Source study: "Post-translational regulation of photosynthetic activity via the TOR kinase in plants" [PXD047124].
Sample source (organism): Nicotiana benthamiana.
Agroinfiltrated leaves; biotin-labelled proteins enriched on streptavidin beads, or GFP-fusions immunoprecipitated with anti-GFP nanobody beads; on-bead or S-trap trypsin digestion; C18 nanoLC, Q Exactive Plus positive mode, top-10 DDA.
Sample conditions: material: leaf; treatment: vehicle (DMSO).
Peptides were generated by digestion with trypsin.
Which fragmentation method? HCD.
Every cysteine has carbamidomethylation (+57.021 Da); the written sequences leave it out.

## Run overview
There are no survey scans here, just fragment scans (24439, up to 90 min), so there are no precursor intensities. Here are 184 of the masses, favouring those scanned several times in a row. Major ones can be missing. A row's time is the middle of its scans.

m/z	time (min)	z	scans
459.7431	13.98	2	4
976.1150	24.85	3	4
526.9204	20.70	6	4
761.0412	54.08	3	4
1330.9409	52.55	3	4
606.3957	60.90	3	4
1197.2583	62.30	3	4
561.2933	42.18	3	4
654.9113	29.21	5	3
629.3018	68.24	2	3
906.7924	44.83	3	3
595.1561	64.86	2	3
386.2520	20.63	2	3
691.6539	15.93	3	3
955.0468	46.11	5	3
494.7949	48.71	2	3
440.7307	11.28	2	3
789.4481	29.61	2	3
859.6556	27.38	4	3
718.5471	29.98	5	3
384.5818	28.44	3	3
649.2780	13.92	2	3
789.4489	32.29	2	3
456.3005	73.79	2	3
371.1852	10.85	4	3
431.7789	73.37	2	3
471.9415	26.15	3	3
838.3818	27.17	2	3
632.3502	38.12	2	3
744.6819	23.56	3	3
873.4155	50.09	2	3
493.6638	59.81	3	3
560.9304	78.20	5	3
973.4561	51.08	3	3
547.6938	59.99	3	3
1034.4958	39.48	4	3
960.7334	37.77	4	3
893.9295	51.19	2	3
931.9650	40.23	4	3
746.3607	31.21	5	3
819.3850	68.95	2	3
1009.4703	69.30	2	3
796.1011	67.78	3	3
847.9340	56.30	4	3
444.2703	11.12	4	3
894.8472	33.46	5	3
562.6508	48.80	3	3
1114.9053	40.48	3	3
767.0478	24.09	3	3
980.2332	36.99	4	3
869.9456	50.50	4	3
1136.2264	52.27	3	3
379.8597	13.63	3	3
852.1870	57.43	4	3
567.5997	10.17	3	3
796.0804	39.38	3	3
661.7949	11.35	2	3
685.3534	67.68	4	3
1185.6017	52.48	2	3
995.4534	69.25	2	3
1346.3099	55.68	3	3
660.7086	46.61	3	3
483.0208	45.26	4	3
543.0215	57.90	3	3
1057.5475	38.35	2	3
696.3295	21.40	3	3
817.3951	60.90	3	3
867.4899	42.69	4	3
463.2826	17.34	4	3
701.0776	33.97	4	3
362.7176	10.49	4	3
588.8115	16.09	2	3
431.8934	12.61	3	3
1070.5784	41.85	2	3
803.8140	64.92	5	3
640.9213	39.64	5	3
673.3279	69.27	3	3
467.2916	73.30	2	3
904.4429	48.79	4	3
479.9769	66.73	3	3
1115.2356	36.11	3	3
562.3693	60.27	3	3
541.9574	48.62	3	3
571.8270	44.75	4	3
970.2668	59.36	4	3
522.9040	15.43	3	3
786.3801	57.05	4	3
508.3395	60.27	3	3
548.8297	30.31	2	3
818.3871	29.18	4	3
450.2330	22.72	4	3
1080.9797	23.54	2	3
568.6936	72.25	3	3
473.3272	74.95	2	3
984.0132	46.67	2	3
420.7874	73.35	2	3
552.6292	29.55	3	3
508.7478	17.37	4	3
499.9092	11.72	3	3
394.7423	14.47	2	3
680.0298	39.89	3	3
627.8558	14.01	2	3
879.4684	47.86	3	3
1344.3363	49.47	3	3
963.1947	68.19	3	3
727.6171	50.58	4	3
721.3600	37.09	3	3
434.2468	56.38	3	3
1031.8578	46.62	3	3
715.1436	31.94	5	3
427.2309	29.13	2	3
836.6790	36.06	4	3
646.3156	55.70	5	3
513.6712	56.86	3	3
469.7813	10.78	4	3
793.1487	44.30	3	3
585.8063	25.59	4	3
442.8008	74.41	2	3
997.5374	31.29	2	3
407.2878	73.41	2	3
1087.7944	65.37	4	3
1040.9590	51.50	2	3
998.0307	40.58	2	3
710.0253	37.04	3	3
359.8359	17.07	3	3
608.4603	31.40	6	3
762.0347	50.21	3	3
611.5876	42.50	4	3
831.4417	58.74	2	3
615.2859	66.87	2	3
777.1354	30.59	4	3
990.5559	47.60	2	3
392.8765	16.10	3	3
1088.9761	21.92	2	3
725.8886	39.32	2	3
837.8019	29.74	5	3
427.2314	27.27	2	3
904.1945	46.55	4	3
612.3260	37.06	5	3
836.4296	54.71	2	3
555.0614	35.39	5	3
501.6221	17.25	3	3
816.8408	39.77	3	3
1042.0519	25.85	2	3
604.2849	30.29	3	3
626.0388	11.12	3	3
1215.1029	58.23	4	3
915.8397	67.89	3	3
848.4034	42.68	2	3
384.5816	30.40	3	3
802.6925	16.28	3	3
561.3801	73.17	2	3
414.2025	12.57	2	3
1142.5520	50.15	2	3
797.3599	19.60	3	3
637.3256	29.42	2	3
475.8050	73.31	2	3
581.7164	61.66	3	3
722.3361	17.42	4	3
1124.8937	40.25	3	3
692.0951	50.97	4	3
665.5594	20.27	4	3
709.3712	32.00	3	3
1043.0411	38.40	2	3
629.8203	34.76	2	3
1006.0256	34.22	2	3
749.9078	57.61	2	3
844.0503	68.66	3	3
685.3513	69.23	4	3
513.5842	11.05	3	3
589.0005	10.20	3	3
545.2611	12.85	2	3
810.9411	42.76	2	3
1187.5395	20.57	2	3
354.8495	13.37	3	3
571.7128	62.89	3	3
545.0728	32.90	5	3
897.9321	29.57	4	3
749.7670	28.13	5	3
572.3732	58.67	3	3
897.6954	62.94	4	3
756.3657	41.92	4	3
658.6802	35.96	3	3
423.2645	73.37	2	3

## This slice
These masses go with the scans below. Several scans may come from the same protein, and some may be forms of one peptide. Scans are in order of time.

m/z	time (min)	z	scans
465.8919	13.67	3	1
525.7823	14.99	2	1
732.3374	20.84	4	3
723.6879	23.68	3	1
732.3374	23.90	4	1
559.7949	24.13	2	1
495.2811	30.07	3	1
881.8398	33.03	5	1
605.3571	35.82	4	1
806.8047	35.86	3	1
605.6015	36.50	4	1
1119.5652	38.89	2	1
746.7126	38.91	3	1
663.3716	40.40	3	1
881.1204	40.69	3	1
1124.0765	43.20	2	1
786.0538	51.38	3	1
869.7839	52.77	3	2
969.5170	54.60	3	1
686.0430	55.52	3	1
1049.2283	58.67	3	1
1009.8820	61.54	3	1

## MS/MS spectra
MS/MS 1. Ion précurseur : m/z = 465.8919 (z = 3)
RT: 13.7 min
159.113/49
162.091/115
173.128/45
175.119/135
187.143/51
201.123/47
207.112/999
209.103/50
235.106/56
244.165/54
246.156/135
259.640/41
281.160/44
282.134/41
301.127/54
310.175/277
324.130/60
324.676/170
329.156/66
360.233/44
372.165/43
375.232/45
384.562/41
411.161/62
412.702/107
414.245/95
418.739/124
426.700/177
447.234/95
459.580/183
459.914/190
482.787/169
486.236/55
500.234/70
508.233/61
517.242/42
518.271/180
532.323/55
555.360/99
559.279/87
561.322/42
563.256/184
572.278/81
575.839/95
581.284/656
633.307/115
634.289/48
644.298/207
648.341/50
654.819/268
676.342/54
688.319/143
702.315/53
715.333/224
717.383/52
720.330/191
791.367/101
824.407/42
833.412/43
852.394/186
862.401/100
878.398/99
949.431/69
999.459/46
Interpreted peaks: 310.175 is y2 +YK; 447.234 is y3 +H; 518.271 is y4 +A; 259.640 is y4^2; 720.330 is y6 +SD; 833.412 is y7 +I; 581.284 is y10^2 +GRD; 654.819 is y11^2 +F; 235.106 is b2 +SF; 563.256 is b5 +GRD; 282.134 is b5^2; 676.342 is b6 +I; 878.398 is b8 +SD; 949.431 is b9 +A; 702.315 is y6-H2O; 572.278 is y10-H2O^2; 207.112 is a2; 648.341 is a6; 173.128 is internal-IS-CO; 201.123 is internal-IS; 209.103 is internal-AH; 301.127 is internal-HY; 324.130 is internal-DAH; 329.156 is internal-GRD; 372.165 is internal-AHY; 411.161 is internal-SDAH
Peptide call: SFGRDISDAHYK 0.99
Source protein: Glutamine synthetase (LOC107766022, A0A1S3XKM0, Nicotiana tabacum)

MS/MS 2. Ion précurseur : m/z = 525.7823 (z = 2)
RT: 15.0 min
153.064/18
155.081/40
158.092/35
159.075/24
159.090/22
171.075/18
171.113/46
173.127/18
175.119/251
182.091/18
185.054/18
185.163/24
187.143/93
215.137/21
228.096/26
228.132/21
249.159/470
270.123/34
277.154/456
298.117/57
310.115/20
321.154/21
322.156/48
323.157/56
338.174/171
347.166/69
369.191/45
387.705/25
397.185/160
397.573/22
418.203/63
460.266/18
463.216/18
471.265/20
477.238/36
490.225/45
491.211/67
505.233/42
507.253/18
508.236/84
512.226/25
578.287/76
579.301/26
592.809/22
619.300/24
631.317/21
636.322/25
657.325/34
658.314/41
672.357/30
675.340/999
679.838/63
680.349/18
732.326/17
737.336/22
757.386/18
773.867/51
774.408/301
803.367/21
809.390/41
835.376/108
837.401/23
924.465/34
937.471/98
Interpreted peaks: 175.119 is y1 +R; 477.238 is y4 +NTS; 578.287 is y5 +T; 675.340 is y6 +P; 338.174 is y6^2; 774.408 is y7 +V; 387.705 is y7^2; 937.471 is y8 +Y; 277.154 is b2 +IY; 158.092 is y1-NH3; 657.325 is y6-H2O; 658.314 is y6-NH3; 757.386 is y7-NH3; 249.159 is a2
Peptide call: IYVPTNTSR 0.99
Source protein: Ras GTPase-activating protein-binding protein 2 (LOC104216214, A0A1U7VHZ2, Nicotiana sylvestris)

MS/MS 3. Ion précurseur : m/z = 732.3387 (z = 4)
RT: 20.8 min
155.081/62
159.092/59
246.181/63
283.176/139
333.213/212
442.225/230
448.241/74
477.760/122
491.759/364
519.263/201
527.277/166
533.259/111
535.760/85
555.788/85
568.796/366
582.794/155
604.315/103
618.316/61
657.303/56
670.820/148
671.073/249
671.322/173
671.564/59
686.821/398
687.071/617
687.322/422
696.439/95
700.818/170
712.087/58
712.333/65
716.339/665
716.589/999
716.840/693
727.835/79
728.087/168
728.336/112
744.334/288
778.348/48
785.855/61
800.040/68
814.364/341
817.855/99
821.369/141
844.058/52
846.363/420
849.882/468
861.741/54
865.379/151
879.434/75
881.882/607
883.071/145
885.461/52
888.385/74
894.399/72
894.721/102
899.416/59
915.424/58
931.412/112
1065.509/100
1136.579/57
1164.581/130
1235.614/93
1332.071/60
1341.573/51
Interpreted peaks: -
Peptide call: no peptide assigned

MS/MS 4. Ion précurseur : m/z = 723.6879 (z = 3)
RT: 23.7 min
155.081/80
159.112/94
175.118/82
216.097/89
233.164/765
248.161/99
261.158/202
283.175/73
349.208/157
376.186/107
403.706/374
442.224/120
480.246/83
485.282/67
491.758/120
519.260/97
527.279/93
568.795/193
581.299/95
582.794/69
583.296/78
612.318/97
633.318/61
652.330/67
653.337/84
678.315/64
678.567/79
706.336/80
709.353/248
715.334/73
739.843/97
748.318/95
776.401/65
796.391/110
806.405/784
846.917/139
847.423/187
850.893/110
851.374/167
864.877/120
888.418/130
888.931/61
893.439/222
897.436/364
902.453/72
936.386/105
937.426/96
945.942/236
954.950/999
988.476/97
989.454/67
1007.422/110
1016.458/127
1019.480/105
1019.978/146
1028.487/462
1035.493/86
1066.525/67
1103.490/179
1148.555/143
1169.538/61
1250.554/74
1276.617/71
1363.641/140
Interpreted peaks: 248.161 is y2 +TK; 349.208 is y3 +T; 480.246 is y4 +M; 581.299 is y5 +T; 652.330 is y6 +A; 709.353 is y7 +G; 806.405 is y8 +P; 403.706 is y8^2; 893.439 is y9 +S; 739.843 is y14^2; 796.391 is y15^2 +L; 846.917 is y16^2 +T; 897.436 is y17^2 +T; 954.950 is y18^2 +D; 1028.487 is y19^2 +F; 261.158 is b2 +IF; 376.186 is b3 +D; 1148.555 is b10; 1276.617 is b11 +Q; 1363.641 is b12 +S; 888.418 is y17-H2O^2; 888.931 is y17-NH3^2; 945.942 is y18-H2O^2; 1019.480 is y19-H2O^2; 1019.978 is y19-NH3^2; 233.164 is a2; 155.081 is internal-PG; 216.097 is internal-QS; 847.423 is y16^2 iso1
Peptide call: IFDTTLRDGEQSPGATMTTK 0.99
Source protein: 2-isopropylmalate synthase (LOC107760648, A0A1S3X320, Nicotiana tabacum)

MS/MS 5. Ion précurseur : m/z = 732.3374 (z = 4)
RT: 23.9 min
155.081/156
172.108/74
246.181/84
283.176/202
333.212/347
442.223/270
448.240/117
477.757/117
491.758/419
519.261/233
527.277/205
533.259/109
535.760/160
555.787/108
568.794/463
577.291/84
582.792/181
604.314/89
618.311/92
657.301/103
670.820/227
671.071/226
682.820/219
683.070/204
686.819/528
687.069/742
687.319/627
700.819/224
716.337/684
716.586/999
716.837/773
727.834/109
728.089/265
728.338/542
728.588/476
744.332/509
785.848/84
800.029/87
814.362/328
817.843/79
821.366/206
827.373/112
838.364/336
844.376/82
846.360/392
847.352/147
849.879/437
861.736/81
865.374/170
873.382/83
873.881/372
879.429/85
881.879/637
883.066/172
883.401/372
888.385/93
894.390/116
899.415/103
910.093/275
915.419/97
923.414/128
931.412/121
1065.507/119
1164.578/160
Interpreted peaks: -
Peptide call: unassigned

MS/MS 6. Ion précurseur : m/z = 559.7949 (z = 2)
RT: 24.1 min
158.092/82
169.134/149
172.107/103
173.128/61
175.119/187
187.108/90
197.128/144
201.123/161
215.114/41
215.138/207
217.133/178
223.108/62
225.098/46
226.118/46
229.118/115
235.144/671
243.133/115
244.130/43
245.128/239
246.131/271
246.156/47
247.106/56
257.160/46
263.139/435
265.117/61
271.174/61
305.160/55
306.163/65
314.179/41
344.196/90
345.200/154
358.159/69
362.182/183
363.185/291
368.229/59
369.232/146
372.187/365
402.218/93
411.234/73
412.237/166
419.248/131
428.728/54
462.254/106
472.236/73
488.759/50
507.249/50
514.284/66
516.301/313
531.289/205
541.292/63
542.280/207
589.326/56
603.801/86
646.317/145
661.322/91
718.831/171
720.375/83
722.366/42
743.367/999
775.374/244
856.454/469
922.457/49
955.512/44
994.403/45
Interpreted peaks: 175.119 is y1 +R; 531.289 is y4 +ENL; 646.317 is y5 +D; 743.367 is y6 +P; 372.187 is y6^2; 856.454 is y7 +L; 428.728 is y7^2; 955.512 is y8 +V; 263.139 is b2 +YV; 158.092 is y1-NH3; 271.174 is y2-NH3; 363.185 is y6-H2O^2; 245.128 is b2-H2O; 235.144 is a2
Peptide call: YVLPDENLR 0.99
Source protein: Acetylornithine deacetylase (LOC104236977, A0A1U7XI56, Nicotiana sylvestris)

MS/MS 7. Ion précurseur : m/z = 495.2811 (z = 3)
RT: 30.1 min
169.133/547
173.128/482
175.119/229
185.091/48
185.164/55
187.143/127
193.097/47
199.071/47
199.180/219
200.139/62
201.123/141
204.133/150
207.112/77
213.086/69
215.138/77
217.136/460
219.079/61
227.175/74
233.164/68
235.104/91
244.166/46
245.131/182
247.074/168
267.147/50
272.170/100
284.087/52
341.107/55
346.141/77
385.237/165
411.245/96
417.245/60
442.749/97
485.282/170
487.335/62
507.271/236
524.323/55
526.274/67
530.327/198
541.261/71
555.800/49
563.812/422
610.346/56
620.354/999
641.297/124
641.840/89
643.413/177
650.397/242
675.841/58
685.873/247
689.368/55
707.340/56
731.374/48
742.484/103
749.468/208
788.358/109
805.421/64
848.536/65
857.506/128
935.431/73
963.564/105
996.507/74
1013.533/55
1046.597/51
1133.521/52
Interpreted peaks: 175.119 is y1 +R; 272.170 is y2 +P; 385.237 is y6^2; 442.749 is y7^2 +D; 1013.533 is y8 +E; 507.271 is y8^2; 563.812 is y9^2 +I; 620.354 is y10^2 +L; 685.873 is y11^2 +M; 245.131 is b2 +LM; 411.245 is y3-NH3; 524.323 is y4-NH3; 996.507 is y8-NH3; 217.136 is a2
Peptide call: LMLIEDEVIRPR 0.99
Source protein: mRNA guanylyltransferase (LOC104215778, A0A1U7VC89, Nicotiana sylvestris)

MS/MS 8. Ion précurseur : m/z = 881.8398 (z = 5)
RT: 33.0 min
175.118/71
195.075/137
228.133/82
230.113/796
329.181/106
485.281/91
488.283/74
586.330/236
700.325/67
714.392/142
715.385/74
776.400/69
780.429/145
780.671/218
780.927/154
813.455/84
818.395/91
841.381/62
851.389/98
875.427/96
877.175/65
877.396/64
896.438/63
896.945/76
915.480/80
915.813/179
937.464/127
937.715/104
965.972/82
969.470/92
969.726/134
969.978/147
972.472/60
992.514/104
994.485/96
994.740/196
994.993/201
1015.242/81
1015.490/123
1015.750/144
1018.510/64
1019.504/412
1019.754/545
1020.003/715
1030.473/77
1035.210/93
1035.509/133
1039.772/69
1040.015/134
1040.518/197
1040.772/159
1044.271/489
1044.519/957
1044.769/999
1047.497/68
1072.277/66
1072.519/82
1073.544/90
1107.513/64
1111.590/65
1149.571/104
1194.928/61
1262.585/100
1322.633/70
Interpreted peaks: 175.118 is y1 +R; 488.283 is y4 +EIA; 818.395 is y7 +TND; 1018.510 is y9 +TV; 1262.585 is y11 +DE; 700.325 is y12^2 +H; 915.480 is y24^3; 1194.928 is y32^3; 230.113 is b2 +TQ; 329.181 is b3 +V; 915.813 is y24^3 iso1
Peptide call: TQVTVEYHNDNGAMVPLRVHTVLISTQHDETVTNDEIAR picked at isotope +2 0.40; alternatively TQVTVEYHNDN(deam)GAMVPLRVHTVLISTQHDETVTNDEIAR picked at isotope +1 0.40; alternatively TQVTVEYHN(deam)DNGAMVPLRVHTVLISTQHDETVTNDEIAR picked at isotope +1 0.05; alternatively something unlisted 0.15
Deamidation and a 13C precursor both add about 1 Da.
Source protein: S-adenosylmethionine synthase (LOC104223225, A0A1U7W6T8, Nicotiana sylvestris)

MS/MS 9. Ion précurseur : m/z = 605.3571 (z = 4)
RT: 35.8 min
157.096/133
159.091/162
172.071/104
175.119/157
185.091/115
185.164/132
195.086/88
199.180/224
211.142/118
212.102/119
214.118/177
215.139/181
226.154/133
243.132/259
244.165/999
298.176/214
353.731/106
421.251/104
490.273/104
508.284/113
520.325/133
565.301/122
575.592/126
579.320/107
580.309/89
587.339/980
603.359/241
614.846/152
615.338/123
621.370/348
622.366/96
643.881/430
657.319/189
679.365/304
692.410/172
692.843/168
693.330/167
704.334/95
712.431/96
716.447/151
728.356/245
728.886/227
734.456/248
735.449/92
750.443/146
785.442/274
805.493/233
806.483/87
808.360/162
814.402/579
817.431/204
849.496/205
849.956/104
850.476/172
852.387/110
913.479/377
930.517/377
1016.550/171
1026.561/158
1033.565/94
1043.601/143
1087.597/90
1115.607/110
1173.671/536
Interpreted peaks: 244.165 is y2 +PK; 712.431 is y6; 849.496 is y7 +H; 1173.671 is y10 +PNI; 587.339 is y10^2; 643.881 is y11^2 +L; 750.443 is y14^2 +GGV; 421.251 is b4; 520.325 is b5 +V; 621.370 is b6 +T; 734.456 is b7 +I; 805.493 is b8 +A; 1033.565 is b11 +NGG; 226.154 is y2-H2O; 1087.597 is y21-H2O^2; 603.359 is b6-H2O; 716.447 is b7-H2O; 1016.550 is b11-NH3; 508.284 is b11-H2O^2; 1115.607 is b12-NH3; 614.846 is b13-NH3^2; 199.180 is a2; 157.096 is internal-GV; 172.071 is internal-NG; 195.086 is internal-GH; 211.142 is internal-LP; 212.102 is internal-PN; 214.118 is internal-GGV; 215.139 is internal-TI
Peptide call: LLGHVTIANGGVLPNIHQNLLPK 0.99
Source protein: Histone H2A (LOC104246844, A0A1U7YAA0, Nicotiana sylvestris)

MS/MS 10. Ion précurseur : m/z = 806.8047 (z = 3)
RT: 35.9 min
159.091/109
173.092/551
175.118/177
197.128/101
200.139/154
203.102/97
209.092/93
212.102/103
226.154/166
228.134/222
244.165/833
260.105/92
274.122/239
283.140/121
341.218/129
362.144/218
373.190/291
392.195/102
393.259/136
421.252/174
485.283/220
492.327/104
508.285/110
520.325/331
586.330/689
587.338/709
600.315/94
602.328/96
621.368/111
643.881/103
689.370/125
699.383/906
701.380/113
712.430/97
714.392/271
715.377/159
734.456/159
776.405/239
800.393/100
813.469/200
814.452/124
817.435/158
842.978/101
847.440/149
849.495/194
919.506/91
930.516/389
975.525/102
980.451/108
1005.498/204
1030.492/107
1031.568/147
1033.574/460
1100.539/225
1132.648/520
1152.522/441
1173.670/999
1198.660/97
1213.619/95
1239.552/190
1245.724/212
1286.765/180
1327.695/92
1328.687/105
Same neutral mass as scan 9, at another charge and at about the same time. Recurring here: that scan's b7, b11, y2, y6, y7, y10, y10^2 and y11^2.
Interpreted peaks: 244.165 is y2 +PK; 712.430 is y6; 849.495 is y7 +H; 1173.670 is y10 +PNI; 587.338 is y10^2; 1286.765 is y11 +L; 643.881 is y11^2; 842.978 is y16^2; 421.252 is b4; 520.325 is b5 +V; 621.368 is b6 +T; 734.456 is b7 +I; 1033.574 is b11; 1132.648 is b12 +V; 1245.724 is b13 +L; 1031.568 is b20^2; 226.154 is y2-H2O; 508.285 is b11-H2O^2; 393.259 is a4; 492.327 is a5; 341.218 is internal-NLL
Peptide call: LLGHVTIANGGVLPNIHQNLLPK 0.99
Source protein: Histone H2A (LOC104246844, A0A1U7YAA0, Nicotiana sylvestris)

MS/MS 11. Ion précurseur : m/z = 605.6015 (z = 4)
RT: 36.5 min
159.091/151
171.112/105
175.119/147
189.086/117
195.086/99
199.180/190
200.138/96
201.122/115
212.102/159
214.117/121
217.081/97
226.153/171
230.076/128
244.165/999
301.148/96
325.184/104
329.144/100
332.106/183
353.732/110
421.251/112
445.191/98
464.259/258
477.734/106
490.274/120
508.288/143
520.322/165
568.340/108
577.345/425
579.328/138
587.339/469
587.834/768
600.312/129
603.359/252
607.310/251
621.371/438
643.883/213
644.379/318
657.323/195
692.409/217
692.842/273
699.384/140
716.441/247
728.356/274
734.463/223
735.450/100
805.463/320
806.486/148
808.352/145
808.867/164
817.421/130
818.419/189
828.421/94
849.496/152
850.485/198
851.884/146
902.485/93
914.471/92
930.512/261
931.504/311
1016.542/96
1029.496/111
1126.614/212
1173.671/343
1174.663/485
Interpreted peaks: 244.165 is y2 +PK; 849.496 is y7; 1174.663 is y10 +PN(deam)I; 587.834 is y10^2; 644.379 is y11^2 +L; 421.251 is b4; 520.322 is b5 +V; 621.371 is b6 +T; 734.463 is b7 +I; 226.153 is y2-H2O; 579.328 is y10-NH3^2; 603.359 is b6-H2O; 716.441 is b7-H2O; 1016.542 is b11-NH3; 508.288 is b11-H2O^2; 199.180 is a2; 214.117 is internal-GGV
Peptide call: LLGHVTIANGGVLPN(deam)IHQNLLPK 0.30; alternatively LLGHVTIAN(deam)GGVLPNIHQNLLPK 0.25; alternatively LLGHVTIANGGVLPNIHQN(deam)LLPK 0.15; alternatively LLGHVTIANGGVLPNIHQ(deam)NLLPK 0.15; alternatively something unlisted 0.15
Positional isomers that this scan does not fully resolve.
Source protein: Histone H2A (LOC104246844, A0A1U7YAA0, Nicotiana sylvestris)

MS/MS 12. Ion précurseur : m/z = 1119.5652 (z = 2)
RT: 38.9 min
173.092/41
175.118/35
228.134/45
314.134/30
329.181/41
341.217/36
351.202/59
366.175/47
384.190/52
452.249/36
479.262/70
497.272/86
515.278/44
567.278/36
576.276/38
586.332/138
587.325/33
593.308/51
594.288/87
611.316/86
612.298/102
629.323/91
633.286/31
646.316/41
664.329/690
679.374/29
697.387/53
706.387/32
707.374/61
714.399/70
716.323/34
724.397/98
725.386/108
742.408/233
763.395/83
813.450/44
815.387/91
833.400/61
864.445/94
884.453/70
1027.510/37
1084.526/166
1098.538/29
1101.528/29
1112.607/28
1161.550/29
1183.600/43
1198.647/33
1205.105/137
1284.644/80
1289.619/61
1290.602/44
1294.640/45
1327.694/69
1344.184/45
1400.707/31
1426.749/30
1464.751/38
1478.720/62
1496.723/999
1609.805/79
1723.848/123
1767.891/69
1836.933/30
Interpreted peaks: 351.202 is y3 +FGK; 567.278 is y5 +SE; 664.329 is y6 +P; 763.395 is y7 +V; 864.445 is y8 +T; 1027.510 is y9 +Y; 1084.526 is y10 +G; 1183.600 is y11 +V; 1284.644 is y12 +T; 1496.723 is y14 +PD; 1609.805 is y15 +I; 1723.848 is y16 +N; 1836.933 is y17 +L; 515.278 is b6; 629.323 is b7 +N; 742.408 is b8 +I; 646.316 is y6-H2O; 1478.720 is y14-H2O; 384.190 is b5-H2O; 497.272 is b6-H2O; 611.316 is b7-H2O; 612.298 is b7-NH3; 724.397 is b8-H2O; 725.386 is b8-NH3; 173.092 is internal-AT; 228.134 is internal-LN; 314.134 is internal-PDT; 329.181 is internal-TLN; 341.217 is internal-LNI; 633.286 is internal-PDTVGY
Peptide call: AGATTLNIPDTVGYTVPSEFGK 0.99
Source protein: 2-isopropylmalate synthase (LOC107760648, A0A1S3X320, Nicotiana tabacum)

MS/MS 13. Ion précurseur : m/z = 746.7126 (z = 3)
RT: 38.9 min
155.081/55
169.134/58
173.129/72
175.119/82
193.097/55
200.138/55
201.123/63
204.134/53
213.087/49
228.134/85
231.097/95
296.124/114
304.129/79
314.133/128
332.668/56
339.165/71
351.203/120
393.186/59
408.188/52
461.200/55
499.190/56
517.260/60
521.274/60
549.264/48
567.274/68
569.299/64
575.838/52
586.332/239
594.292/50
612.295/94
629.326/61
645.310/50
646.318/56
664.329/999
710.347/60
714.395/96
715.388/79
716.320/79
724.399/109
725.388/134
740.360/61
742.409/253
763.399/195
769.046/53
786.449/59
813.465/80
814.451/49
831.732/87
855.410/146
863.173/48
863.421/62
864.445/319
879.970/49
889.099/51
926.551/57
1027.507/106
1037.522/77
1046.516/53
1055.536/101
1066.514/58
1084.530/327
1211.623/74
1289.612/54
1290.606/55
Same neutral mass as scan 12, at another charge and at about the same time. Shared peaks include scan 12's b8, y3, y5, y6, y7, y8, y9 and y10.
Interpreted peaks: 204.134 is y2 +GK; 351.203 is y3 +F; 567.274 is y5 +SE; 664.329 is y6 +P; 332.668 is y6^2; 763.399 is y7 +V; 864.445 is y8 +T; 1027.507 is y9 +Y; 1084.530 is y10 +G; 629.326 is b7; 742.409 is b8 +I; 1055.536 is b11 +PDT; 1211.623 is b13 +VG; 549.264 is y5-H2O; 646.318 is y6-H2O; 1066.514 is y10-H2O; 740.360 is y14-NH3^2; 612.295 is b7-NH3; 724.399 is b8-H2O; 725.388 is b8-NH3; 1037.522 is b11-H2O; 173.129 is internal-TV-CO; 200.138 is internal-LN-CO; 201.123 is internal-TV; 213.087 is internal-PD; 228.134 is internal-LN; 296.124 is internal-PDT-H2O; 314.133 is internal-PDT; 461.200 is internal-PSEF
Peptide call: AGATTLNIPDTVGYTVPSEFGK 0.99
Source protein: 2-isopropylmalate synthase (LOC107760648, A0A1S3X320, Nicotiana tabacum)

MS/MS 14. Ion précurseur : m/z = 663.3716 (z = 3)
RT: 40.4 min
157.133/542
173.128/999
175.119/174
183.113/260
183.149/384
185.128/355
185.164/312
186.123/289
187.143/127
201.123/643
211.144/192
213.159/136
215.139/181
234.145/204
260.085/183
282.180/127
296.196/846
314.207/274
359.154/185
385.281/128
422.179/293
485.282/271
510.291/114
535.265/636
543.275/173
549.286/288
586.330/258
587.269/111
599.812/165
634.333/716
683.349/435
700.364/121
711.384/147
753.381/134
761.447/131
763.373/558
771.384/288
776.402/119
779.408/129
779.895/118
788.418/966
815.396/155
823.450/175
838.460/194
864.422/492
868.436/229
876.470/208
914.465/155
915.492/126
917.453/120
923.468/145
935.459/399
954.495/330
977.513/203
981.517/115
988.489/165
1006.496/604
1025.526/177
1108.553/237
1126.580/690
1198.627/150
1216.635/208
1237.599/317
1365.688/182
Interpreted peaks: 234.145 is y2 +SK; 549.286 is y5 +SVE; 761.447 is y7 +VL; 876.470 is y8 +D; 977.513 is y9 +T; 1108.553 is y10 +M; 1237.599 is y11 +E; 1365.688 is y12 +K; 683.349 is y12^2; 788.418 is y14^2 +PI; 201.123 is b2 +VT; 314.207 is b3 +L; 779.408 is y14-H2O^2; 183.113 is b2-H2O; 296.196 is b3-H2O; 173.128 is a2; 700.364 is internal-PIKEMT
Peptide call: VTLVPIKEMTDVLSVESK 0.99
Source protein: Transcription elongation factor SPT5 (LOC104237435, A0A1U7XCU5, Nicotiana sylvestris)

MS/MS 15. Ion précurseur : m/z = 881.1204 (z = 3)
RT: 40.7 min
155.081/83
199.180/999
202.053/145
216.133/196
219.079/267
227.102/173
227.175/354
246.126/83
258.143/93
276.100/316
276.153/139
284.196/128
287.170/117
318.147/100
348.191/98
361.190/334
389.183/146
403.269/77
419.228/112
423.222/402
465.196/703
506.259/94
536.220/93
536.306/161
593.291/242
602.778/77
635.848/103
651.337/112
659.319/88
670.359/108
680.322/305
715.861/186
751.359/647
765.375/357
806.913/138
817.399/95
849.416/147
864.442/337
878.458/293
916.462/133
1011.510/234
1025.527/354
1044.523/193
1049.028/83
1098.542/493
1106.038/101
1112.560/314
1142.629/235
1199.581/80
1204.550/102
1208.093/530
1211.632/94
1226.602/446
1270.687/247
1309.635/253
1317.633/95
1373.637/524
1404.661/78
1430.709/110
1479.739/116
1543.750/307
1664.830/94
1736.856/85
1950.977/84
Interpreted peaks: 465.196 is y4; 593.291 is y5 +K; 680.322 is y6 +S; 751.359 is y7 +A; 864.442 is y8 +I; 1011.510 is y9 +F; 506.259 is y9^2; 1098.542 is y10 +S; 1211.632 is y11 +I; 1106.038 is y19^2; 1208.093 is y21^2 +GF; 227.175 is b2 +II; 284.196 is b3 +G; 1142.629 is b10; 1270.687 is b11 +Q; 635.848 is b11^2; 1430.709 is b12 +C; 715.861 is b12^2; 1199.581 is y21-NH3^2; 806.913 is b14-H2O^2; 199.180 is a2; 216.133 is internal-SK; 227.102 is internal-PE; 287.170 is internal-ASK; 348.191 is internal-ISF; 419.228 is internal-SFIA
Peptide call: IIGFDNVRQVQCISFIASKPEGY 0.75; alternatively something unlisted 0.25

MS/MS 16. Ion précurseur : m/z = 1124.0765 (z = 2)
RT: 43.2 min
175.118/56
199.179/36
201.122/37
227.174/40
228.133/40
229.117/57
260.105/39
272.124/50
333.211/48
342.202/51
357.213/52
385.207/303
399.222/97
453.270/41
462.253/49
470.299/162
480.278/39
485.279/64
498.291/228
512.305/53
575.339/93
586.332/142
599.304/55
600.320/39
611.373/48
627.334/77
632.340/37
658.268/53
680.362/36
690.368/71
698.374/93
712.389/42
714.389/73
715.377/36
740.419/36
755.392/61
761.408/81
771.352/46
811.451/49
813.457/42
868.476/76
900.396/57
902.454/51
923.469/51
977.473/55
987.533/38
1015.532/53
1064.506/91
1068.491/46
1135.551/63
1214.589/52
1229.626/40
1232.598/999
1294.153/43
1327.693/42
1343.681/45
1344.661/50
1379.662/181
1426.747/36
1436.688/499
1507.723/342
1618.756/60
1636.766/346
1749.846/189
Interpreted peaks: -
Peptide call: no reliable match

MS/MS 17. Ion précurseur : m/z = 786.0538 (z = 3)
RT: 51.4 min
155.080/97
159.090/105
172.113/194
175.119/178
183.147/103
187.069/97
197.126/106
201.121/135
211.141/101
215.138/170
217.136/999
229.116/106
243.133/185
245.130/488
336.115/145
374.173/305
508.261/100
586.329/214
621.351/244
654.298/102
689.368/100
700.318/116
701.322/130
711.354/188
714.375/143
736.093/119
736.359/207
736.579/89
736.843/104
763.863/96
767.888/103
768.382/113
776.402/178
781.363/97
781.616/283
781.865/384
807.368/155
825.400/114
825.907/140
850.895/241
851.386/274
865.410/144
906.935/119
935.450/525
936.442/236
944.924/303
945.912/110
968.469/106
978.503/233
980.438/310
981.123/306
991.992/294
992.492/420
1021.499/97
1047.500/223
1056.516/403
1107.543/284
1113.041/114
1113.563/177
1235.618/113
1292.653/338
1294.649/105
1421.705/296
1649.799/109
Interpreted peaks: 175.119 is y1 +R; 508.261 is y3 +FW; 621.351 is y4 +L; 736.359 is y5 +D; 865.410 is y6 +E; 978.503 is y7 +L; 1107.543 is y8 +E; 1235.618 is y9 +K; 1292.653 is y10 +G; 1421.705 is y11 +E; 711.354 is y11^2; 767.888 is y12^2 +I; 1649.799 is y13 +D; 825.400 is y13^2; 906.935 is y14^2 +Y; 991.992 is y16^2 +LG; 1056.516 is y17^2 +E; 1113.041 is y18^2 +L; 245.130 is b2 +ML; 374.173 is b3 +E; 935.450 is b8; 1047.500 is y17-H2O^2; 217.136 is a2; 187.069 is internal-EG; 201.121 is internal-DI-CO; 215.138 is internal-LE-CO; 229.116 is internal-DI; 243.133 is internal-LE; 336.115 is internal-GYD; 159.090 is immonium W; 825.907 is y13^2 iso1; 992.492 is y16^2 iso1
Peptide call: MLELGYDIEGKELEDLFWR 0.70; alternatively MLELGYDIEGKELEDIFWR 0.30
I/L variants: identical fragment masses.
Source protein: 2-isopropylmalate synthase (LOC107760648, A0A1S3X320, Nicotiana tabacum)

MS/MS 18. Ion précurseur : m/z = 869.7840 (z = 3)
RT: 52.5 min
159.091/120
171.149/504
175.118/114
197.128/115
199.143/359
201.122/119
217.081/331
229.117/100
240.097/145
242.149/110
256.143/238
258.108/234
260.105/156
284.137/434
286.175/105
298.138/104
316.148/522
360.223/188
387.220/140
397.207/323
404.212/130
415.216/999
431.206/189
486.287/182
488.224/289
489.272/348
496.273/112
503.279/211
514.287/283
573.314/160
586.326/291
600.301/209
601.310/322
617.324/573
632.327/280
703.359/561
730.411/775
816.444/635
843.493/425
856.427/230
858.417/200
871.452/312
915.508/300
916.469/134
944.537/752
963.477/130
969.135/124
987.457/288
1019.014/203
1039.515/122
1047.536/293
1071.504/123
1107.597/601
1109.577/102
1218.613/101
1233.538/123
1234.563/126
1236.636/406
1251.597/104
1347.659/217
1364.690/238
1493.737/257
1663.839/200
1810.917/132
Interpreted peaks: 360.223 is y3 +NVK; 489.272 is y4 +Q(deam); 617.324 is y5 +Q; 730.411 is y6 +L; 843.493 is y7 +L; 944.537 is y8 +T; 1107.597 is y9 +Y; 1236.636 is y10 +E; 1364.690 is y11 +Q; 1493.737 is y12 +E; 1663.839 is y14 +GI; 1810.917 is y15 +F; 1047.536 is y17^2 +PW; 199.143 is b2 +VV; 286.175 is b3 +S; 415.216 is b4 +E; 514.287 is b5 +V; 600.301 is y5-NH3; 1218.613 is y10-H2O; 1347.659 is y11-NH3; 397.207 is b4-H2O; 496.273 is b5-H2O; 171.149 is a2; 387.220 is a4; 486.287 is a5; 197.128 is internal-VP; 201.122 is internal-EV-CO; 217.081 is internal-SE; 229.117 is internal-EV; 240.097 is internal-EQ-H2O; 242.149 is internal-LQ; 256.143 is internal-PW-CO; 258.108 is internal-EQ; 284.137 is internal-PW; 298.138 is internal-VSE-H2O; 316.148 is internal-VSE; 431.206 is internal-PWF; 488.224 is internal-PWFG; 601.310 is internal-PWFGI; 159.091 is immonium W
Peptide call: VVSEVPWFGIEQEYTLLQQ(deam)NVK 0.95
Source protein: Glutamine synthetase (LOC107766022, A0A1S3XKM0, Nicotiana tabacum)

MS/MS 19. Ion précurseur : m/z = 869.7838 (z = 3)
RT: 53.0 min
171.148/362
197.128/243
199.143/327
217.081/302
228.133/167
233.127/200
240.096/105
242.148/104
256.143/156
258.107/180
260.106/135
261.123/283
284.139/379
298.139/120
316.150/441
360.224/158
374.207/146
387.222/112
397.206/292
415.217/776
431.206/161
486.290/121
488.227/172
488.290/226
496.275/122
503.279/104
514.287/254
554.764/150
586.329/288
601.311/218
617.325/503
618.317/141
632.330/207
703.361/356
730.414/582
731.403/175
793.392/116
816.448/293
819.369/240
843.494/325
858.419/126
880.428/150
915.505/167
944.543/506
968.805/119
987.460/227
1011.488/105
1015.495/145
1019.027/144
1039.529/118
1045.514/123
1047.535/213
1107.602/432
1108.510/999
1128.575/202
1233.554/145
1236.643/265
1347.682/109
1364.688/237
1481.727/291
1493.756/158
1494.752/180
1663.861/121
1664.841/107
Same precursor as scan 18. A modification may sit on another residue here, which would move the fragments between the two sites. Recurring here: scan 18's y7, y8, y9, y10, y11, y12, y14 and y17^2.
Interpreted peaks: 360.224 is y3 +NVK; 488.290 is y4 +Q; 617.325 is y5 +Q(deam); 730.414 is y6 +L; 843.494 is y7 +L; 944.543 is y8 +T; 1107.602 is y9 +Y; 1236.643 is y10 +E; 1364.688 is y11 +Q; 1493.756 is y12 +E; 1663.861 is y14 +GI; 1047.535 is y17^2 +PWF; 199.143 is b2 +VV; 415.217 is b4 +SE; 514.287 is b5 +V; 1347.682 is y11-NH3; 397.206 is b4-H2O; 496.275 is b5-H2O; 171.148 is a2; 387.222 is a4; 486.290 is a5; 298.139 is internal-VSE-H2O; 316.150 is internal-VSE; 431.206 is internal-PWF; 488.227 is internal-PWFG; 601.311 is internal-PWFGI; 1494.752 is y12 iso1
Peptide call: VVSEVPWFGIEQEYTLLQ(deam)QNVK 0.90; alternatively VVSEVPWFGIEQEYTLLQQ(deam)NVK 0.05
Positional isomers that this scan does not fully resolve.
Source protein: Glutamine synthetase (LOC107766022, A0A1S3XKM0, Nicotiana tabacum)

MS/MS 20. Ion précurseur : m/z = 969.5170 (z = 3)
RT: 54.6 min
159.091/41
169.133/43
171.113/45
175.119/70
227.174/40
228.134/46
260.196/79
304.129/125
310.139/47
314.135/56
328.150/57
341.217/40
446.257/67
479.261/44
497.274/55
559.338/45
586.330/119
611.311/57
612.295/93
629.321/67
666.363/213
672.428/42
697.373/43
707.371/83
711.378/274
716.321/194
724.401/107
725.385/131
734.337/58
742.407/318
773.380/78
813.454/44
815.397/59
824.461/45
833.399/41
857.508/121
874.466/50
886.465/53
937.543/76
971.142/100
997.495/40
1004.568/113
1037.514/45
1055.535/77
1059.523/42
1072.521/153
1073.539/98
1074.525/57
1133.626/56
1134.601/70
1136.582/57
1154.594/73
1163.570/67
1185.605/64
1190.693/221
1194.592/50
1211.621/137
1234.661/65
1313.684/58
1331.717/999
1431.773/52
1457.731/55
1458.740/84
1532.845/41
Interpreted peaks: 260.196 is y2 +IK; 446.257 is y4 +AD; 559.338 is y5 +I; 672.428 is y6 +L; 857.508 is y8 +GQ; 1004.568 is y9 +F; 1133.626 is y10 +E; 1234.661 is y11 +T; 1331.717 is y12 +P; 666.363 is y12^2; 629.321 is b7; 742.407 is b8 +I; 1055.535 is b11 +PDT; 1154.594 is b12 +V; 1211.621 is b13 +G; 497.274 is b6-H2O; 611.311 is b7-H2O; 612.295 is b7-NH3; 724.401 is b8-H2O; 725.385 is b8-NH3; 1037.514 is b11-H2O; 1136.582 is b12-H2O; 1194.592 is b13-NH3; 1457.731 is b15-H2O; 227.174 is internal-LI; 228.134 is internal-LN; 310.139 is internal-PTE-H2O; 314.135 is internal-PDT; 328.150 is internal-PTE; 341.217 is internal-LNI; 1458.740 is b15-H2O iso1
Peptide call: AGATTLNIPDTVGYTVPTEFGQLIADIK picked at isotope +1 0.99
Source protein: a variant or close relative of 2-isopropylmalate synthase (LOC107760648, A0A1S3X320, Nicotiana tabacum)

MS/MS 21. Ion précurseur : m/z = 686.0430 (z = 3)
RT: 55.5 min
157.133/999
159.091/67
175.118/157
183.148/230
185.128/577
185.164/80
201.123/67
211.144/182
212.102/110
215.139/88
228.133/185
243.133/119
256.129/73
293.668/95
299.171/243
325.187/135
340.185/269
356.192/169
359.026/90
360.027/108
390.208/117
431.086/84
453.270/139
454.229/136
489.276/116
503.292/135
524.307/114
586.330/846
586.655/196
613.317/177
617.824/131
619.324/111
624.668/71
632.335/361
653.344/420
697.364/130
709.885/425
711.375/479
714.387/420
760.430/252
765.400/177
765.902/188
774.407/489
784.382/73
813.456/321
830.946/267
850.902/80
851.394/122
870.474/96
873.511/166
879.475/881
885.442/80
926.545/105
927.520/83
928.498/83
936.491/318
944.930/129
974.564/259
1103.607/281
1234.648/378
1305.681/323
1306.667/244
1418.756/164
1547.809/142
Interpreted peaks: 175.118 is y1 +R; 390.208 is y3 +QS; 503.292 is y4 +I; 632.335 is y5 +E; 760.430 is y6 +K; 873.511 is y7 +L; 1234.648 is y10 +M(ox)E(me)A; 617.824 is y10^2; 1305.681 is y11 +A; 653.344 is y11^2; 1418.756 is y12 +L; 709.885 is y12^2; 1547.809 is y13 +E; 774.407 is y13^2; 830.946 is y14^2 +L; 879.475 is y15^2 +P; 586.655 is y15^3; 936.491 is y16^2 +N; 624.668 is y16^3; 185.128 is b2 +AI; 299.171 is b3 +N; 926.545 is y8-H2O; 927.520 is y8-NH3; 765.400 is y13-H2O^2; 870.474 is y15-H2O^2; 157.133 is a2; 183.148 is internal-PL-CO; 211.144 is internal-PL; 212.102 is internal-NP; 215.139 is internal-LE-CO; 228.133 is internal-IN; 243.133 is internal-LE; 325.187 is internal-INP; 340.185 is internal-PLE; 453.270 is internal-PLEL; 454.229 is internal-NPLE; 524.307 is internal-PLELA; 765.902 is y13-H2O^2 iso1
Peptide call: AINPLELAM(ox)E(me)ALKEIQSR 0.90
Source protein: Acetylornithine deacetylase (LOC104236977, A0A1U7XI56, Nicotiana sylvestris)

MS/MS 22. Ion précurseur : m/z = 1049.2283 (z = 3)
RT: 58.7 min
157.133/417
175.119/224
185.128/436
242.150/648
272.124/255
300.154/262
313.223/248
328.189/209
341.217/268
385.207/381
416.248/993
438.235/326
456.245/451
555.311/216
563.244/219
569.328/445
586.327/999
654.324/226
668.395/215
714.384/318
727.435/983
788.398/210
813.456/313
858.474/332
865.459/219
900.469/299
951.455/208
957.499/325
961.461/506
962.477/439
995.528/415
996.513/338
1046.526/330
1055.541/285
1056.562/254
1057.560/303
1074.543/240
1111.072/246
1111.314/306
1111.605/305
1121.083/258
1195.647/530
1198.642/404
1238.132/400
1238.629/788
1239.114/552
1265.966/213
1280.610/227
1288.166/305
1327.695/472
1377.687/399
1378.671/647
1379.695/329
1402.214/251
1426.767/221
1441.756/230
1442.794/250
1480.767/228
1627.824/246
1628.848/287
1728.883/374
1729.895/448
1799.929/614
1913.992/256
Interpreted peaks: 416.248 is y4; 727.435 is y7 +PLT; 858.474 is y8 +M; 995.528 is y9 +H; 1195.647 is y11 +SL; 1627.824 is y15; 1728.883 is y16 +T; 1799.929 is y17 +A; 900.469 is y17^2; 1056.562 is y20^2 +QAI; 1121.083 is y21^2 +E; 1238.132 is y23^2 +SF; 185.128 is b2 +AI; 242.150 is b3 +G; 341.217 is b4 +V; 456.245 is b5 +D; 569.328 is b6 +L; 668.395 is b7 +V; 438.235 is b5-H2O; 157.133 is a2; 313.223 is a4; 272.124 is internal-GVD; 385.207 is internal-IGVD; 1238.629 is y23^2 iso1; 1729.895 is y16 iso1
Peptide call: AIGVDLVSFEQAIATADFVSLHMPLTPATK picked at isotope +3 0.99
Source protein: D-3-phosphoglycerate dehydrogenase (LOC104227399, A0A1U7WD84, Nicotiana sylvestris)

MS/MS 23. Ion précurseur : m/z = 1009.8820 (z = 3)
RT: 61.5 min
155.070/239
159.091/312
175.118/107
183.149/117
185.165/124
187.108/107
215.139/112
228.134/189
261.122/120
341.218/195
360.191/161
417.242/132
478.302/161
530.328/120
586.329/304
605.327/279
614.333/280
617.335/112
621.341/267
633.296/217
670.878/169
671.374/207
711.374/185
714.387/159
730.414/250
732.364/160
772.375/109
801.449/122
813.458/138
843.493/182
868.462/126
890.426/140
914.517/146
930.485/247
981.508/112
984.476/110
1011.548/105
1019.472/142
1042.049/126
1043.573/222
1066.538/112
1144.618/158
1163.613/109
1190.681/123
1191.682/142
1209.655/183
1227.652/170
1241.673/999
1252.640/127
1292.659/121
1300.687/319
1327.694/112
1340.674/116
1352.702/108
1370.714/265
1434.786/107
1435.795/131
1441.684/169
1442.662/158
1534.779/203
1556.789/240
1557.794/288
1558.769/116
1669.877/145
Interpreted peaks: 417.242 is y4; 530.328 is y5 +L; 801.449 is y8 +AEA; 930.485 is y9 +E; 1241.673 is y12 +PTL; 621.341 is y12^2; 1370.714 is y13 +E; 1556.789 is y14 +W; 1669.877 is y15 +L; 261.122 is b2 +PY; 360.191 is b3 +V; 617.335 is b6 +VTG; 730.414 is b7 +L; 843.493 is b8 +L; 914.517 is b9 +A; 1043.573 is b10 +E; 1144.618 is b11 +T; 1352.702 is y13-H2O; 1227.652 is b12-H2O; 159.091 is immonium W; 1557.794 is y14 iso1
Peptide call: PYVVTGLLAETTILWEPTLEAEALAAQK 0.99
Source protein: Glutamine synthetase (LOC107766022, A0A1S3XKM0, Nicotiana tabacum)

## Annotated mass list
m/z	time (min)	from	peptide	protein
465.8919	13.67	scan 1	SFGRDISDAHYK	Glutamine synthetase (A0A1S3XKM0)
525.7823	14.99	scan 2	IYVPTNTSR	Ras GTPase-activating protein-binding protein 2 (A0A1U7VHZ2)
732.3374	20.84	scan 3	unassigned	-
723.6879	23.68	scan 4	IFDTTLRDGEQSPGATMTTK	2-isopropylmalate synthase (A0A1S3X320)
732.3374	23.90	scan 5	unassigned	-
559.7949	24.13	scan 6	YVLPDENLR	Acetylornithine deacetylase (A0A1U7XI56)
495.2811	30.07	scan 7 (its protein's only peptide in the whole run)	LMLIEDEVIRPR	mRNA guanylyltransferase (A0A1U7VC89) (rests on one peptide)
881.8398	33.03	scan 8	TQVTVEYHNDNGAMVPLRVHTVLISTQHDETVTNDEIAR picked at isotope +2 (uncertain)	S-adenosylmethionine synthase (A0A1U7W6T8)
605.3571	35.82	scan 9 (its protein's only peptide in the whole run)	LLGHVTIANGGVLPNIHQNLLPK	Histone H2A (A0A1U7YAA0) (rests on one peptide)
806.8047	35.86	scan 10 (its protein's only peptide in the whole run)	LLGHVTIANGGVLPNIHQNLLPK	Histone H2A (A0A1U7YAA0) (rests on one peptide)
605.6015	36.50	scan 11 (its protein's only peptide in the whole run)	LLGHVTIANGGVLPN(deam)IHQNLLPK (site uncertain)	Histone H2A (A0A1U7YAA0) (rests on one peptide)
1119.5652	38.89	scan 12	AGATTLNIPDTVGYTVPSEFGK	2-isopropylmalate synthase (A0A1S3X320)
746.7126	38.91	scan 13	AGATTLNIPDTVGYTVPSEFGK	2-isopropylmalate synthase (A0A1S3X320)
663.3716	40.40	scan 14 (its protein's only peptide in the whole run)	VTLVPIKEMTDVLSVESK	Transcription elongation factor SPT5 (A0A1U7XCU5) (rests on one peptide)
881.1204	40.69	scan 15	IIGFDNVRQVQCISFIASKPEGY (uncertain)	-
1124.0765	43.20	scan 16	unassigned	-
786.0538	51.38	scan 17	MLELGYDIEGKELEDLFWR (I or L uncertain)	2-isopropylmalate synthase (A0A1S3X320)
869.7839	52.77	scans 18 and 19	VVSEVPWFGIEQEYTLLQQ(deam)NVK	Glutamine synthetase (A0A1S3XKM0)
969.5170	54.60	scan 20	AGATTLNIPDTVGYTVPTEFGQLIADIK picked at isotope +1	a variant or close relative of 2-isopropylmalate synthase (A0A1S3X320)
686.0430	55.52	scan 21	AINPLELAM(ox)E(me)ALKEIQSR	Acetylornithine deacetylase (A0A1U7XI56)
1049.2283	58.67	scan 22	AIGVDLVSFEQAIATADFVSLHMPLTPATK picked at isotope +3	D-3-phosphoglycerate dehydrogenase (A0A1U7WD84)
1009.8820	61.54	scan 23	PYVVTGLLAETTILWEPTLEAEALAAQK	Glutamine synthetase (A0A1S3XKM0)

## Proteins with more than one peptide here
- Scans 1, 18, 19 and 23: 3 peptides of Glutamine synthetase (LOC107766022, A0A1S3XKM0, Nicotiana tabacum). These scans cover residues 179-200, 226-237 and 400-427 of its 432 residues.
- Scans 4, 12, 13, 17 and 20: 4 peptides of 2-isopropylmalate synthase (LOC107760648, A0A1S3X320, Nicotiana tabacum) or of its close relatives.
- Scans 6 and 21: 2 peptides of Acetylornithine deacetylase (LOC104236977, A0A1U7XI56, Nicotiana sylvestris). These scans cover residues 227-244 and 329-337 of its 439 residues.